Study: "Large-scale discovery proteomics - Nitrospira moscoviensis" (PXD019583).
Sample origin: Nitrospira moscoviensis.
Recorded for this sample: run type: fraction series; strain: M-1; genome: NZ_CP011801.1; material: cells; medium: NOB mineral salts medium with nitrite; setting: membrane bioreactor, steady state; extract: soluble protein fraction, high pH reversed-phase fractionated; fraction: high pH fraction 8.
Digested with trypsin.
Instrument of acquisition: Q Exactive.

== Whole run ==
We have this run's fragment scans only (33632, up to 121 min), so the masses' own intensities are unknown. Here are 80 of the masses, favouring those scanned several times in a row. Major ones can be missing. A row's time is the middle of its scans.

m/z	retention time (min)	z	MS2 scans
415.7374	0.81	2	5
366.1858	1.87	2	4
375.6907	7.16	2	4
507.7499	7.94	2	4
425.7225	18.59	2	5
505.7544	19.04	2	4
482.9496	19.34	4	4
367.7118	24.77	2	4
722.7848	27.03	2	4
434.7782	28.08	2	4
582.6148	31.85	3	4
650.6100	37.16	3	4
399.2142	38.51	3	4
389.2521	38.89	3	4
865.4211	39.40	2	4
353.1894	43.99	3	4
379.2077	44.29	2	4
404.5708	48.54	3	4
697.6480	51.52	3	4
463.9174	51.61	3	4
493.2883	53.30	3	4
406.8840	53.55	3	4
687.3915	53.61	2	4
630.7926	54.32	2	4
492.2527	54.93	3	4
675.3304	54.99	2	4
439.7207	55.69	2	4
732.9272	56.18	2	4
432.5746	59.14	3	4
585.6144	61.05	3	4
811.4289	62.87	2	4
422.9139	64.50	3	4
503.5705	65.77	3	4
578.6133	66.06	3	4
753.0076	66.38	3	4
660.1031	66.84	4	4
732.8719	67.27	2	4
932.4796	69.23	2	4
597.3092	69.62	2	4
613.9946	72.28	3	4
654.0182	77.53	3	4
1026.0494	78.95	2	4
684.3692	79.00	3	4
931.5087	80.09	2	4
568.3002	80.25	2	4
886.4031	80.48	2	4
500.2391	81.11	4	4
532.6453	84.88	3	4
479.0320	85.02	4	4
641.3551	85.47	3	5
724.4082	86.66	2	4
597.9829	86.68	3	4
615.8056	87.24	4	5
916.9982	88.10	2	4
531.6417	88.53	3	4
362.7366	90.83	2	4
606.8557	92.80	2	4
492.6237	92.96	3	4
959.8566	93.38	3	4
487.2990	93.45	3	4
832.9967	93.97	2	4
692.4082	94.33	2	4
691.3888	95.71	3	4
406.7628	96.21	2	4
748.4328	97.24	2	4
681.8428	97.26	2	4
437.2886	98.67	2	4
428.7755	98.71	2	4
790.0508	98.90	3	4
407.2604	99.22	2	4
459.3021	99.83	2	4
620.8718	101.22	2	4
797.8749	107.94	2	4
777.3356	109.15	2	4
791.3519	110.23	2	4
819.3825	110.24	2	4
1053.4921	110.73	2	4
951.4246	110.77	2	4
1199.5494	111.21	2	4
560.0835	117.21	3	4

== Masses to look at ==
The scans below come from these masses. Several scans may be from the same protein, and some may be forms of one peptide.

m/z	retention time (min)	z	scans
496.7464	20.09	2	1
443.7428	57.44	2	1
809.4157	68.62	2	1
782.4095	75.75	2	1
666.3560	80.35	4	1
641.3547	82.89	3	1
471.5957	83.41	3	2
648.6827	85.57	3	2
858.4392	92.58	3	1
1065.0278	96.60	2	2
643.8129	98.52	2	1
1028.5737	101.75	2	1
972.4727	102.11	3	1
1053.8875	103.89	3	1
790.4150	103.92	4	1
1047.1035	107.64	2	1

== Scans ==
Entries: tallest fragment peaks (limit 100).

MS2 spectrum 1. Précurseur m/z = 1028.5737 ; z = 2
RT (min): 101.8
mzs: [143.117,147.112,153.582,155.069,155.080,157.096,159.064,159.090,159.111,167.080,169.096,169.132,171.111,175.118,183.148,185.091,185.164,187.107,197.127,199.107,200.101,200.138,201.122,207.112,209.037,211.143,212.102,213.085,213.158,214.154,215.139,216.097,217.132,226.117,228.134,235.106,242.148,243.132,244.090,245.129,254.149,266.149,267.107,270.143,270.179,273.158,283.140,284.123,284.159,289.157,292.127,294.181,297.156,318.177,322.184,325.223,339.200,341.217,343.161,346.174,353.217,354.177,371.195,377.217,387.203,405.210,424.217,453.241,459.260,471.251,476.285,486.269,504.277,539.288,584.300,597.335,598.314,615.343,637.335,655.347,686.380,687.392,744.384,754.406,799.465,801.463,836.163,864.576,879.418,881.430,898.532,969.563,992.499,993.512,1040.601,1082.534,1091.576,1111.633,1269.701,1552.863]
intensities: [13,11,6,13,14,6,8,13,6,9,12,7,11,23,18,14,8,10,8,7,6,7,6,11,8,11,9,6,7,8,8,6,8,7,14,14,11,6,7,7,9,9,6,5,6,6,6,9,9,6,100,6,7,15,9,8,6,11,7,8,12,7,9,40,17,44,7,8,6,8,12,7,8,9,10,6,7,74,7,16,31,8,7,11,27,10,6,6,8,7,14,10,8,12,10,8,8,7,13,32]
Proposed peptides:
1) SFGLVPSVSAAAAVLAPLSGNK 95%
Source protein: Uncharacterized protein (NITMOv2_2998, A0A0K2GEN2)
Fragment annotation:
y1 147.112
a2 207.112
b2 235.106
int(AAV) 242.148
int(VPS-H2O) 266.149
int(GLV) 270.179
int(VPS) 284.159
b3 292.127
y3 318.177
a4 377.217
b4-H2O 387.203
b4 405.210
a5 476.285
b5-H2O 486.269
b5 504.277
y6-H2O 597.335
y6-NH3 598.314
y6 615.343
y7 686.380
y8 799.465
y9 898.532
y10 969.563
y11 1040.601
y12 1111.633
y14 1269.701
y17 1552.863

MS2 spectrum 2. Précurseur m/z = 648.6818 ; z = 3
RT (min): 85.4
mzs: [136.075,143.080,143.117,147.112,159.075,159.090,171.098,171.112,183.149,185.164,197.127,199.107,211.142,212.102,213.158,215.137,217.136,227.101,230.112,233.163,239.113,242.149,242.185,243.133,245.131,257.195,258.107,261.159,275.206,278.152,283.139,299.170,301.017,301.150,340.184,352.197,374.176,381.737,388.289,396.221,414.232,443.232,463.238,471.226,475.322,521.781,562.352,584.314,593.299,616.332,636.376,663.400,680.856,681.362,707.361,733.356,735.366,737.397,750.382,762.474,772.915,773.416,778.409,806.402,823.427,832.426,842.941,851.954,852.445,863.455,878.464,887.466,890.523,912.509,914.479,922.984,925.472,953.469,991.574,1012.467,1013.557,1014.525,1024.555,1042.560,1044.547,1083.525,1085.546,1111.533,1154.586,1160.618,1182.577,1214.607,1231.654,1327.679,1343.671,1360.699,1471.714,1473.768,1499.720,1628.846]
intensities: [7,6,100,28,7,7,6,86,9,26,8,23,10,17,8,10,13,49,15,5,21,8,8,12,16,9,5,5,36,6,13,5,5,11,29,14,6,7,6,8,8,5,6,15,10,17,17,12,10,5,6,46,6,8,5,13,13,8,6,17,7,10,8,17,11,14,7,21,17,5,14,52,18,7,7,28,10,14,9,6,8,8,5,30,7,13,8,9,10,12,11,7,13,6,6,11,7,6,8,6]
Proposed peptides:
1) VAAGTALEAFTGAVTSSLKK and a sodium ion in place of a proton (+21.982 Da), position not fixed by the fragments 90%
Source protein: HU, DNA-binding transcriptional regulator, beta subunit (hupB, A0A0K2G735)
Fragment annotation:
int(AA) 143.080
a2 143.117
y1 147.112
int(GT) 159.075
b2 171.112
int(AGT-H2O) 212.102
int(AGT) 230.112
b3 242.149
int(LK) 242.185
y2-H2O 257.195
y2 275.206
b4 299.170
int(AAGT) 301.150
y7^2 381.737
y3 388.289
y4 475.322
y5 562.352
y6 663.400
y13^2 680.856
y13^2 13C 681.362
a8 707.361
b8 735.366
y14^2 737.397
y7 762.474
y15^2 772.915
y15^2 13C 773.416
b9 806.402
y17-H2O^2 842.941
y17^2 851.954
y18-H2O^2 878.464
y18^2 887.466
y9 890.523
y19-NH3^2 914.479
y19^2 922.984
a10 925.472
b10 953.469
y10 991.574
b12 1111.533
b13 1182.577
y13-NH3 1343.671
y13 1360.699
y16-NH3 1628.846

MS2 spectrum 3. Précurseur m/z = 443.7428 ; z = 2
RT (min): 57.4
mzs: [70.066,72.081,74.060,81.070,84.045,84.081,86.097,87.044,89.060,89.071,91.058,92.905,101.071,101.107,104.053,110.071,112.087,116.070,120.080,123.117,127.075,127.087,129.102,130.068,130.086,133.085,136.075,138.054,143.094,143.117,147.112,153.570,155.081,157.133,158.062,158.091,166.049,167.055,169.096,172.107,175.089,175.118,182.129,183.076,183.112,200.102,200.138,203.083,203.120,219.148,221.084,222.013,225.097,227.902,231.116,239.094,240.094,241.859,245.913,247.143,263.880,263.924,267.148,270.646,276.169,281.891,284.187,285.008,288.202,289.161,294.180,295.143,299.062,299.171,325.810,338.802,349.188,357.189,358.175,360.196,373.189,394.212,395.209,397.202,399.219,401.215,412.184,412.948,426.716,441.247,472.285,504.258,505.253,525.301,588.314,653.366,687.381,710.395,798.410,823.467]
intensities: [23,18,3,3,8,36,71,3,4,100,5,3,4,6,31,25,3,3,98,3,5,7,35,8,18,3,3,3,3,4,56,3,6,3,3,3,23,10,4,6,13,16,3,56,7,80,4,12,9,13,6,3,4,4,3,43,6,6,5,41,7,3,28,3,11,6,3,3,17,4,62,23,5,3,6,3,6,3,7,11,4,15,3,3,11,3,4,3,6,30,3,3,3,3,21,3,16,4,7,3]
Proposed peptides:
1) AQVFFFK 99%
Source protein: Uncharacterized protein (NITMOv2_0253, A0A0K2G7V1)
Fragment annotation:
immonium V 72.081
immonium Q-NH3 84.045
immonium K-NH3 84.081
immonium Q 101.071
immonium K 101.107
immonium F 120.080
y1-H2O 129.102
y1-NH3 130.086
y1 147.112
a2 172.107
b2-NH3 183.076
b2 200.102
y2-H2O 276.169
y2 294.180
b3 299.171
int(VFF) 394.212
y3 441.247
y4 588.314
y5 687.381
y6-NH3 798.410

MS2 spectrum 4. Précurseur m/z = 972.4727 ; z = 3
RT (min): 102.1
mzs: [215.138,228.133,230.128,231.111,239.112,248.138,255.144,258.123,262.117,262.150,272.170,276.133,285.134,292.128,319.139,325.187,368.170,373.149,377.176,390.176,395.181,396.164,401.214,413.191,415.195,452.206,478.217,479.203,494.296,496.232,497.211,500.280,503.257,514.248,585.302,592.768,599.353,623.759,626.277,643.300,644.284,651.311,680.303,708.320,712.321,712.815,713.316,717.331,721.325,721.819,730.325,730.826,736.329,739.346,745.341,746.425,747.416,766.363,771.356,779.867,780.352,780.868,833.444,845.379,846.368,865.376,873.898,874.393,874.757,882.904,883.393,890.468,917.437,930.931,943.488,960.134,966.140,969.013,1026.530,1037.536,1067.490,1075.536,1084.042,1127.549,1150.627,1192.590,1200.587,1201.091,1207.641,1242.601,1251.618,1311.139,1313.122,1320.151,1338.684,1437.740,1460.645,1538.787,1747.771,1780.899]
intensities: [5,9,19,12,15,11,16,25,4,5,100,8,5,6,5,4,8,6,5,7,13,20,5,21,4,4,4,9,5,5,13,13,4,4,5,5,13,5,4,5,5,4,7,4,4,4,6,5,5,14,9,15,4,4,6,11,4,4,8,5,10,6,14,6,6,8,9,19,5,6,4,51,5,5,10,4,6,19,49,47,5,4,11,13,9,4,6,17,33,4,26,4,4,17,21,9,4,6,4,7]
Proposed peptides: unassigned

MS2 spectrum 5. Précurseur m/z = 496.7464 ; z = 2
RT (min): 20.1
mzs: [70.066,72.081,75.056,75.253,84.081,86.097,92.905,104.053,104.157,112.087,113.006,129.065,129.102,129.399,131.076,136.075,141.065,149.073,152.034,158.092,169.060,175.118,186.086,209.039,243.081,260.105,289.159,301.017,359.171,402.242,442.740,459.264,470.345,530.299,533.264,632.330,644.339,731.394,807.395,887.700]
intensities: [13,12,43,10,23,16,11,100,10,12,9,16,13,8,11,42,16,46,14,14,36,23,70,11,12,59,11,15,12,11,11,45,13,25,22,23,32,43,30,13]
Proposed peptides:
1) GQYNAGLGGR 99%
Source protein: Uncharacterized protein (NITMOv2_2998, A0A0K2GEN2)
Fragment annotation:
immonium L/I 86.097
immonium R-NH3 112.087
immonium Y 136.075
a2 158.092
b2-NH3 169.060
y1 175.118
b2 186.086
y3 289.159
y4 402.242
y5 459.264
y6 530.299
y7 644.339
y8 807.395

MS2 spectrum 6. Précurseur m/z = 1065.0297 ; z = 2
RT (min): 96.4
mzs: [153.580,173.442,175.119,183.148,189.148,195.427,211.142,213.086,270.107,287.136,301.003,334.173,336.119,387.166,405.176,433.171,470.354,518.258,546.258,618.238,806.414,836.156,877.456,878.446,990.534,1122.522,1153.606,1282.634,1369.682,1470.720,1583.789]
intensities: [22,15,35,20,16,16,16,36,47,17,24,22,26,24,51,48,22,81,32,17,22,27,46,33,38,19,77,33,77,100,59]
Proposed peptides:
1) LPDGYLTSEYIAQQFVER 99%
Source protein: Uncharacterized protein (NITMOv2_0253, A0A0K2G7V1)
Fragment annotation:
y1 175.119
a2 183.148
b2 211.142
int(PD) 213.086
int(PDG) 270.107
y2-NH3 287.136
int(DGY) 336.119
int(PDGY) 433.171
a5 518.258
b5 546.258
y6 806.414
y7 877.456
y8 990.534
y9 1153.606
y10 1282.634
y11 1369.682
y12 1470.720
y13 1583.789

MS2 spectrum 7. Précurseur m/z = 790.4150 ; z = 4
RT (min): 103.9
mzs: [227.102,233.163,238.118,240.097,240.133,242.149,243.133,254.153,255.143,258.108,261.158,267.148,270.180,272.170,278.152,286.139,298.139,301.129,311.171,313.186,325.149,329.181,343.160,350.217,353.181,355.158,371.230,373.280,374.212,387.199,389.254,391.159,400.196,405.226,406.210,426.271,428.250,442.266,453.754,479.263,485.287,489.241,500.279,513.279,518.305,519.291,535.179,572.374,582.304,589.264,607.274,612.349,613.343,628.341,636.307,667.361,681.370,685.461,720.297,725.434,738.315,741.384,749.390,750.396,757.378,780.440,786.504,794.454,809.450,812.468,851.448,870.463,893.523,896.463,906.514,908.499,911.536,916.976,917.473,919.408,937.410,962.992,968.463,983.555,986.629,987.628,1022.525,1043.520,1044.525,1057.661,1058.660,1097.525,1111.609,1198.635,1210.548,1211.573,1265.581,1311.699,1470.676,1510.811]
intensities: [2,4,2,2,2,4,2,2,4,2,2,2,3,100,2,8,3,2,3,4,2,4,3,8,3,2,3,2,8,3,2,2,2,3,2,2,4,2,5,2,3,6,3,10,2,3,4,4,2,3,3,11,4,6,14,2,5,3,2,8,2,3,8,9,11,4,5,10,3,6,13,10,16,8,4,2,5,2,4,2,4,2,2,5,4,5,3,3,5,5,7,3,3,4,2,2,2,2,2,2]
Proposed peptides:
1) LVHYVLSVPTGSYTMAQLSQLLEQLDPR 99%
Source protein: Uncharacterized protein (NITMOv2_0253, A0A0K2G7V1)
Fragment annotation:
int(EQ-H2O) 240.097
int(QL) 242.149
int(LE) 243.133
y2-NH3 255.143
int(EQ) 258.108
y2 272.170
int(HY) 301.129
int(QLS-H2O) 311.171
int(AQL) 313.186
int(QLS) 329.181
int(PTGS) 343.160
b3 350.217
y3 387.199
int(VHY) 400.196
int(LSQL) 442.266
a4 485.287
y4 500.279
b4 513.279
int(PTGSYT) 607.274
b5 612.349
y5 628.341
b6 725.434
b14-H2O^2 750.396
y6 757.378
b7-H2O 794.454
b7 812.468
b16-H2O^2 851.448
y7 870.463
b8-H2O 893.523
b8 911.536
y8 983.555
y9 1111.609
y10 1198.635
y13 1510.811

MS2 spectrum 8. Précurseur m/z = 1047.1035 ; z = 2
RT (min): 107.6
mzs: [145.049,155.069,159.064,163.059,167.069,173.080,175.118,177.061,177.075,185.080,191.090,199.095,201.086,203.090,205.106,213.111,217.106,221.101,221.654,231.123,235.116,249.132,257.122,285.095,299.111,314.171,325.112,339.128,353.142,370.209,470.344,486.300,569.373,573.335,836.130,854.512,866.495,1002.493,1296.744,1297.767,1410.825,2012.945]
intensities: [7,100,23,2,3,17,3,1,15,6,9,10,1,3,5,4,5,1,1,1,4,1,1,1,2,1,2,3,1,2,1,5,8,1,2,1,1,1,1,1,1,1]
Proposed peptides:
1) EALIQQLTDLLGLDPALIR selected as M+1 65%
Source protein: Penicillin-binding protein 2 (mrdA, A0A0K2G8K4), if the peptide is right
Fragment annotation:
y1 175.118
b2 201.086
b3 314.171
y5 569.373
y8 854.512
y12 1296.744

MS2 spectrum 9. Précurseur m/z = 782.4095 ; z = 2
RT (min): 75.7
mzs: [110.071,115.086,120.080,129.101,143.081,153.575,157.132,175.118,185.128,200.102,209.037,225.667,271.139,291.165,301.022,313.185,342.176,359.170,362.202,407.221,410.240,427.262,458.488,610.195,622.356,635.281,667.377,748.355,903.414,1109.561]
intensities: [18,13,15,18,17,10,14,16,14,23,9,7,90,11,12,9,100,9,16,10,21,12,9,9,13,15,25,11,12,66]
Proposed peptides:
1) AAQAIPFNEFLASGK 99%
Source protein: Uncharacterized protein (NITMOv2_0253, A0A0K2G7V1)
Fragment annotation:
a2 115.086
immonium F 120.080
y1-H2O 129.101
b2 143.081
int(AI-CO) 157.132
int(AI) 185.128
int(AQ) 200.102
b3 271.139
y3 291.165
int(QAI) 313.185
b4 342.176
int(PFN) 359.170
y4 362.202
int(QAIP) 410.240
y6 622.356
int(PFNEF) 635.281
y10 1109.561

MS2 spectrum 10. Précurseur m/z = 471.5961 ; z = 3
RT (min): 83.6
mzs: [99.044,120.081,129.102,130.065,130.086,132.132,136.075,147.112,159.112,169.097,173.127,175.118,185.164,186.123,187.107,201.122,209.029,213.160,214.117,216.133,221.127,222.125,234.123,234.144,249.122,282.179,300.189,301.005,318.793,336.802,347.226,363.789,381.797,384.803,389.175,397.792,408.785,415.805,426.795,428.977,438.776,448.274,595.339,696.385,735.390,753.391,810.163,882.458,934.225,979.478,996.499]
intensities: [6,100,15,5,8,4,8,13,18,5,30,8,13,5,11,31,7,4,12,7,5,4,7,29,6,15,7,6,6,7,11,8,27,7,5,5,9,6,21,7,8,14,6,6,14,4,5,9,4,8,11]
Proposed peptides:
1) VSLVNFGTFTISK 99%
Source protein: HU, DNA-binding transcriptional regulator, beta subunit (hupB, A0A0K2G735)
Fragment annotation:
immonium F 120.081
y1-H2O 129.102
y1-NH3 130.086
y1 147.112
a2 159.112
b2-H2O 169.097
int(SL-CO) 173.127
int(LV-CO) 185.164
int(VN-CO) 186.123
b2 187.107
int(SL) 201.122
int(LV) 213.160
int(VN) 214.117
y2-H2O 216.133
int(TF-CO) 221.127
y2 234.144
int(TF) 249.122
b3-H2O 282.179
b3 300.189
y3 347.226
y4 448.274
y5 595.339
y6 696.385
y7-H2O 735.390
y8-H2O 882.458
y9-H2O 996.499

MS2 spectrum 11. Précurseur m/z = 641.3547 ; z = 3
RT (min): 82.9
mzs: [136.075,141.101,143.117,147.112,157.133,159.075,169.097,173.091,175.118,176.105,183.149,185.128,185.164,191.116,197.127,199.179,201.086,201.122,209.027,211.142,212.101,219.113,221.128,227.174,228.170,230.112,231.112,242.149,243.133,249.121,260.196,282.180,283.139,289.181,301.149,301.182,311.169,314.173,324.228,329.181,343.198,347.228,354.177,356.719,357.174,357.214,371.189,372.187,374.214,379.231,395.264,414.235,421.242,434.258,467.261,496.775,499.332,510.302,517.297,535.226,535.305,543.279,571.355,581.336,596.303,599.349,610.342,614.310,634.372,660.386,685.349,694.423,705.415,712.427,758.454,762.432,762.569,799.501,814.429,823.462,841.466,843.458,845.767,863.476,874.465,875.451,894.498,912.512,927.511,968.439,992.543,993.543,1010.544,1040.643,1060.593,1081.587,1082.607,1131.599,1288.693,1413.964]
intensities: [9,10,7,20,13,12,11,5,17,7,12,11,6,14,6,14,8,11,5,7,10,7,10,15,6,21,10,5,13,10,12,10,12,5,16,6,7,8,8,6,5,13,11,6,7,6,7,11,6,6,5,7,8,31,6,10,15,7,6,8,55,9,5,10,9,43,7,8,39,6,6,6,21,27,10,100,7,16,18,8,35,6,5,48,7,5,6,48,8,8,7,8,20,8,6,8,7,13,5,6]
Proposed peptides:
1) KVAAGTALEAFTGAVTSSLK 99%
Source protein: HU, DNA-binding transcriptional regulator, beta subunit (hupB, A0A0K2G735)
Fragment annotation:
b3-H2O^2 141.101
y1 147.112
int(AL-CO) 157.133
int(GT) 159.075
int(TA) 173.091
int(AL) 185.128
int(AF-CO) 191.116
int(EA) 201.086
int(VT) 201.122
b2-NH3 211.142
int(AGT-H2O) 212.101
int(AF) 219.113
int(FT-CO) 221.128
b2 228.170
int(AGT) 230.112
int(FT-H2O) 231.112
int(VAA) 242.149
int(LE) 243.133
int(FT) 249.121
y2 260.196
b3-NH3 282.180
int(AAGT) 301.149
int(TGAV) 329.181
int(GTAL) 343.198
y3 347.228
b8^2 356.719
b9^2 421.242
y4 434.258
y10-H2O^2 496.775
b6-H2O 510.302
y5-H2O 517.297
y5 535.305
a7 571.355
b7-H2O 581.336
b7 599.349
y6 634.372
b8-H2O 694.423
y7 705.415
b8 712.427
y8 762.432
b9-H2O 823.462
b9 841.466
y9 863.476
b10-H2O 894.498
b10 912.512
y10-H2O 992.543
y10-H2O 13C 993.543
y10 1010.544
y11 1081.587
b14 1288.693

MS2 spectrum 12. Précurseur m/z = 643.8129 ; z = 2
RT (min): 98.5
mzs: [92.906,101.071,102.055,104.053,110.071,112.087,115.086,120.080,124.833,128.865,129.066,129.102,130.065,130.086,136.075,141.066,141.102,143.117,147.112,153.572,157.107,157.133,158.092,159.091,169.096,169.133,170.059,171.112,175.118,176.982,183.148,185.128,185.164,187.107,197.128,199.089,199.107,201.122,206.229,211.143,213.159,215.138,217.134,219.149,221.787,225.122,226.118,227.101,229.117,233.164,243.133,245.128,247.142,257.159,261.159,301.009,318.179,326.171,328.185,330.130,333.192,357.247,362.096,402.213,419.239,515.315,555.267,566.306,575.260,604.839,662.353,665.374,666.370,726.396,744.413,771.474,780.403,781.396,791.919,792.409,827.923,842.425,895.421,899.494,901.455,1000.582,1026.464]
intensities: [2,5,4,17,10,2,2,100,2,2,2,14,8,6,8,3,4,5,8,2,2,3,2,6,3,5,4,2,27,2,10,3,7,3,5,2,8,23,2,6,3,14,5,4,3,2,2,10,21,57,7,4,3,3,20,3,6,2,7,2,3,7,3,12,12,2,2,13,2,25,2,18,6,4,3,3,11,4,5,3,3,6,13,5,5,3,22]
Proposed peptides:
1) FLMDDVFPFR 99%
Source protein: Uncharacterized protein (NITMOv2_2998, A0A0K2GEN2)
Fragment annotation:
immonium M 104.053
immonium R-NH3 112.087
immonium F 120.080
y1-H2O 157.107
y1-NH3 158.092
y1 175.118
int(FP-CO) 217.134
int(VF-CO) 219.149
a2 233.164
int(FP) 245.128
int(VF) 247.142
b2 261.159
int(DDV) 330.130
y5^2 333.192
y3-NH3 402.213
y3 419.239
y4 566.306
y5 665.374
y6 780.403
y7 895.421
y8 1026.464
Probable co-eluting peptide: DLVIPEVDAVIHQLKPGMVSAPIK/4 at m/z 643.11, with y1 147.112, b2 229.117, b3 328.185, y3 357.247, y5 515.315, y9 899.494

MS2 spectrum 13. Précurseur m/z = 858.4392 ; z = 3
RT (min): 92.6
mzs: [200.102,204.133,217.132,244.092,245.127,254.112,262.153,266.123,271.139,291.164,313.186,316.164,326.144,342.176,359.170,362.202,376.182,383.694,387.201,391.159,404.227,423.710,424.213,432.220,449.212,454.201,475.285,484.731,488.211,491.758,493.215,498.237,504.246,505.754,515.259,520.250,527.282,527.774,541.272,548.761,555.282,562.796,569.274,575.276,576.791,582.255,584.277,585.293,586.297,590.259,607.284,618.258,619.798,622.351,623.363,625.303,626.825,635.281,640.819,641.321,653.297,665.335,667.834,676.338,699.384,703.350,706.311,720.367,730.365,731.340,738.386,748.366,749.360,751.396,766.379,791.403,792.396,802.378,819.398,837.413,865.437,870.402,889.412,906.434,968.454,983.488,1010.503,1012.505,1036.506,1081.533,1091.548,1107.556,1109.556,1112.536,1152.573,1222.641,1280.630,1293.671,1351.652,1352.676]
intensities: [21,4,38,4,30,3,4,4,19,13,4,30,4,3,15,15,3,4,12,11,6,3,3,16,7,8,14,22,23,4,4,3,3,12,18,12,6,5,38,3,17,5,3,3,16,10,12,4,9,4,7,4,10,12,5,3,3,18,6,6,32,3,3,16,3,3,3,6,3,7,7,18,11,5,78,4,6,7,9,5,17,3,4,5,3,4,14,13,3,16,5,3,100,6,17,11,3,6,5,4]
Compared with scan 9, the neutral mass is about 1009.49 Da heavier. Recurring here: that scan's y3, y4, y6 and y10. Shifted by that mass: scan 9's b2 to 1152.573 (b11 here), b3 to 1280.630 (b12 here).
Proposed peptides:
1) TSHQQALPFAAQAIPFNEFLASGK 99%
Source protein: Uncharacterized protein (NITMOv2_0253, A0A0K2G7V1)
Fragment annotation:
int(QA) 200.102
y2 204.133
int(PF-CO) 217.132
int(NE) 244.092
int(PF) 245.127
int(HQ) 266.123
int(AAQ) 271.139
y3 291.164
int(QAL) 313.186
int(PFA) 316.164
b3 326.144
int(AAQA) 342.176
int(PFN) 359.170
y4 362.202
b7^2 383.694
int(PFAA) 387.201
int(FNE) 391.159
b8-NH3^2 423.710
y8-H2O^2 424.213
b8^2 432.220
b4 454.201
y5 475.285
int(PFNE) 488.211
int(NEFL) 504.246
b9^2 505.754
int(PFAAQ) 515.259
b10^2 541.272
y10^2 555.282
b11^2 576.791
b5 582.255
int(PFAAQA) 586.297
y6 622.351
a6 625.303
b6-H2O 635.281
b12^2 640.819
b12^2 13C 641.321
b6 653.297
b13^2 676.338
a7 738.386
b7-H2O 748.366
b7-NH3 749.360
y7 751.396
b7 766.379
y8 865.437
b9 1010.503
y9 1012.505
b10 1081.533
y10-H2O 1091.548
y10 1109.556
b11 1152.573
y11 1222.641
b12 1280.630
y12 1293.671

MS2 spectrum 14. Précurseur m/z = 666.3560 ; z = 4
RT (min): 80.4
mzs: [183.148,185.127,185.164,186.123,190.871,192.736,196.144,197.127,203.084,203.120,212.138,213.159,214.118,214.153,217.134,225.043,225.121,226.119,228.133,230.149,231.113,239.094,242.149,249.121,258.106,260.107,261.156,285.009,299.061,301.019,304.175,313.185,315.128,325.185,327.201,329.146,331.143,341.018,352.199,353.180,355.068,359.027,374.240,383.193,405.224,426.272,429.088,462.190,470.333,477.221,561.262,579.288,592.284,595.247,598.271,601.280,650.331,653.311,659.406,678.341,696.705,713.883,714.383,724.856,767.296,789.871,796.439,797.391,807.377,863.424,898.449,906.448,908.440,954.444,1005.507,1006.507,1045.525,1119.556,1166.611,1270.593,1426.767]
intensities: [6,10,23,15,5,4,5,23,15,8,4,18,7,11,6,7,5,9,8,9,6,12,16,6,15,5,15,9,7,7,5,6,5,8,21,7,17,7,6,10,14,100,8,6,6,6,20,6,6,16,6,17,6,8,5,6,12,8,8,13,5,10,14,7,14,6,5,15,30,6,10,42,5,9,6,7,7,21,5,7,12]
Proposed peptides: unknown

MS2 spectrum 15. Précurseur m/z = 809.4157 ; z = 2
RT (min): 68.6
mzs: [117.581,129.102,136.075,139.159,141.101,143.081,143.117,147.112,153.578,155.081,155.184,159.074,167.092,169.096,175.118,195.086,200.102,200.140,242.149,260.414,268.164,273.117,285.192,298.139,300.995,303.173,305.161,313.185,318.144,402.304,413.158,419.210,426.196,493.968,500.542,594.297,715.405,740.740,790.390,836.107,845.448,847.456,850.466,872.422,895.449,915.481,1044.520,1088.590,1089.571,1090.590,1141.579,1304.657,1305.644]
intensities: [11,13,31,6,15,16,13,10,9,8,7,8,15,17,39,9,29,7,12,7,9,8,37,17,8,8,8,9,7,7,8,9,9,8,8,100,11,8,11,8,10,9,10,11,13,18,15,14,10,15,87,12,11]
Proposed peptides:
1) AAGLYPEAELGELQR selected as M+1 99%
Source protein: Penicillin-binding protein 2 (mrdA, A0A0K2G8K4)
Fragment annotation:
immonium Y 136.075
b2 143.081
y1 175.118
b3 200.102
int(AGL) 242.149
a4 285.192
int(PEA) 298.139
y2 303.173
b4 313.185
y6 715.405
y8 915.481
y9 1044.520
y10 1141.579
y11 1304.657

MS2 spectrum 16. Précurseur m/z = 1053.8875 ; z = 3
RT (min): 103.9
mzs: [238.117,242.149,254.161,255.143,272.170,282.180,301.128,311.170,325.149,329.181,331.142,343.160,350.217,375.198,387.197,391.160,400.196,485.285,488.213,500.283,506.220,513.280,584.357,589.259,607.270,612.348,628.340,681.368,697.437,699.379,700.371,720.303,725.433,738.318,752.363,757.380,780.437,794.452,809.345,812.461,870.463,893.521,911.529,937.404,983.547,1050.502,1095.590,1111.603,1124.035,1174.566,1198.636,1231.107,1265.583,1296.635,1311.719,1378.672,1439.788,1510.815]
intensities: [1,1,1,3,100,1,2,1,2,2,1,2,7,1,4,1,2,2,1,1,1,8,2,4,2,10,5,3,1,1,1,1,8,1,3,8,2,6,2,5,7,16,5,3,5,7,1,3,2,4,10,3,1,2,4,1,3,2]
Proposed peptides:
1) LVHYVLSVPTGSYTMAQLSQLLEQLDPR selected as M+1 99%
Source protein: Uncharacterized protein (NITMOv2_0253, A0A0K2G7V1)
Fragment annotation:
int(QL) 242.149
y2-H2O 254.161
y2-NH3 255.143
y2 272.170
int(HY) 301.128
int(QLS-H2O) 311.170
int(QLS) 329.181
int(MAQ) 331.142
int(PTGS) 343.160
b3 350.217
y3 387.197
int(VHY) 400.196
a4 485.285
y4 500.283
int(PTGSY) 506.220
b4 513.280
a5 584.357
int(PTGSYT) 607.270
b5 612.348
y5 628.340
a6 697.437
b6 725.433
y6 757.380
b7-H2O 794.452
b7 812.461
y7 870.463
b8-H2O 893.521
b8 911.529
y8 983.547
y9 1111.603
y10 1198.636
y11 1311.719
y12 1439.788
y13 1510.815

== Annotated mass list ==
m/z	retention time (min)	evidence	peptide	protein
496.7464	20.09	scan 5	GQYNAGLGGR	Uncharacterized protein (A0A0K2GEN2)
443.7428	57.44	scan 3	AQVFFFK	Uncharacterized protein (A0A0K2G7V1)
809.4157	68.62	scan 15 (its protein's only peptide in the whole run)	AAGLYPEAELGELQR selected as M+1	mrdA (rests on one peptide)
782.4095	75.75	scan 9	AAQAIPFNEFLASGK	Uncharacterized protein (A0A0K2G7V1)
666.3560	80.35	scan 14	not assigned	-
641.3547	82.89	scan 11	KVAAGTALEAFTGAVTSSLK	hupB
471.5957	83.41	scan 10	VSLVNFGTFTISK	hupB
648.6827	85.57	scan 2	VAAGTALEAFTGAVTSSLKK and a sodium ion in place of a proton (+21.982 Da), position not fixed by the fragments	hupB
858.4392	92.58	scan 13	TSHQQALPFAAQAIPFNEFLASGK	Uncharacterized protein (A0A0K2G7V1)
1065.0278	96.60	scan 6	LPDGYLTSEYIAQQFVER	Uncharacterized protein (A0A0K2G7V1)
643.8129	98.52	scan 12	FLMDDVFPFR	Uncharacterized protein (A0A0K2GEN2)
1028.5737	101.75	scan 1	SFGLVPSVSAAAAVLAPLSGNK	Uncharacterized protein (A0A0K2GEN2)
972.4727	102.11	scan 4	not assigned	-
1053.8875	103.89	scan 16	LVHYVLSVPTGSYTMAQLSQLLEQLDPR selected as M+1	Uncharacterized protein (A0A0K2G7V1)
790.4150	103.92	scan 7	LVHYVLSVPTGSYTMAQLSQLLEQLDPR	Uncharacterized protein (A0A0K2G7V1)
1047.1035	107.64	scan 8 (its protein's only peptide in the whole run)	EALIQQLTDLLGLDPALIR selected as M+1 (uncertain)	mrdA, if the peptide is right (rests on one peptide)

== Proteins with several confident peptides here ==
- Scans 1, 5 and 12: 3 peptides of Uncharacterized protein (NITMOv2_2998, A0A0K2GEN2). These scans cover residues 136-157, 196-205 and 297-306 of its 306 residues.
- Scans 2, 10 and 11: 3 peptides of HU, DNA-binding transcriptional regulator, beta subunit (hupB, A0A0K2G735). These scans cover residues 18-38 and 42-54 of its 90 residues.
- Scans 3, 6, 7, 9, 13 and 16: 5 peptides of Uncharacterized protein (NITMOv2_0253, A0A0K2G7V1). These scans cover residues 15-91 of its 121 residues.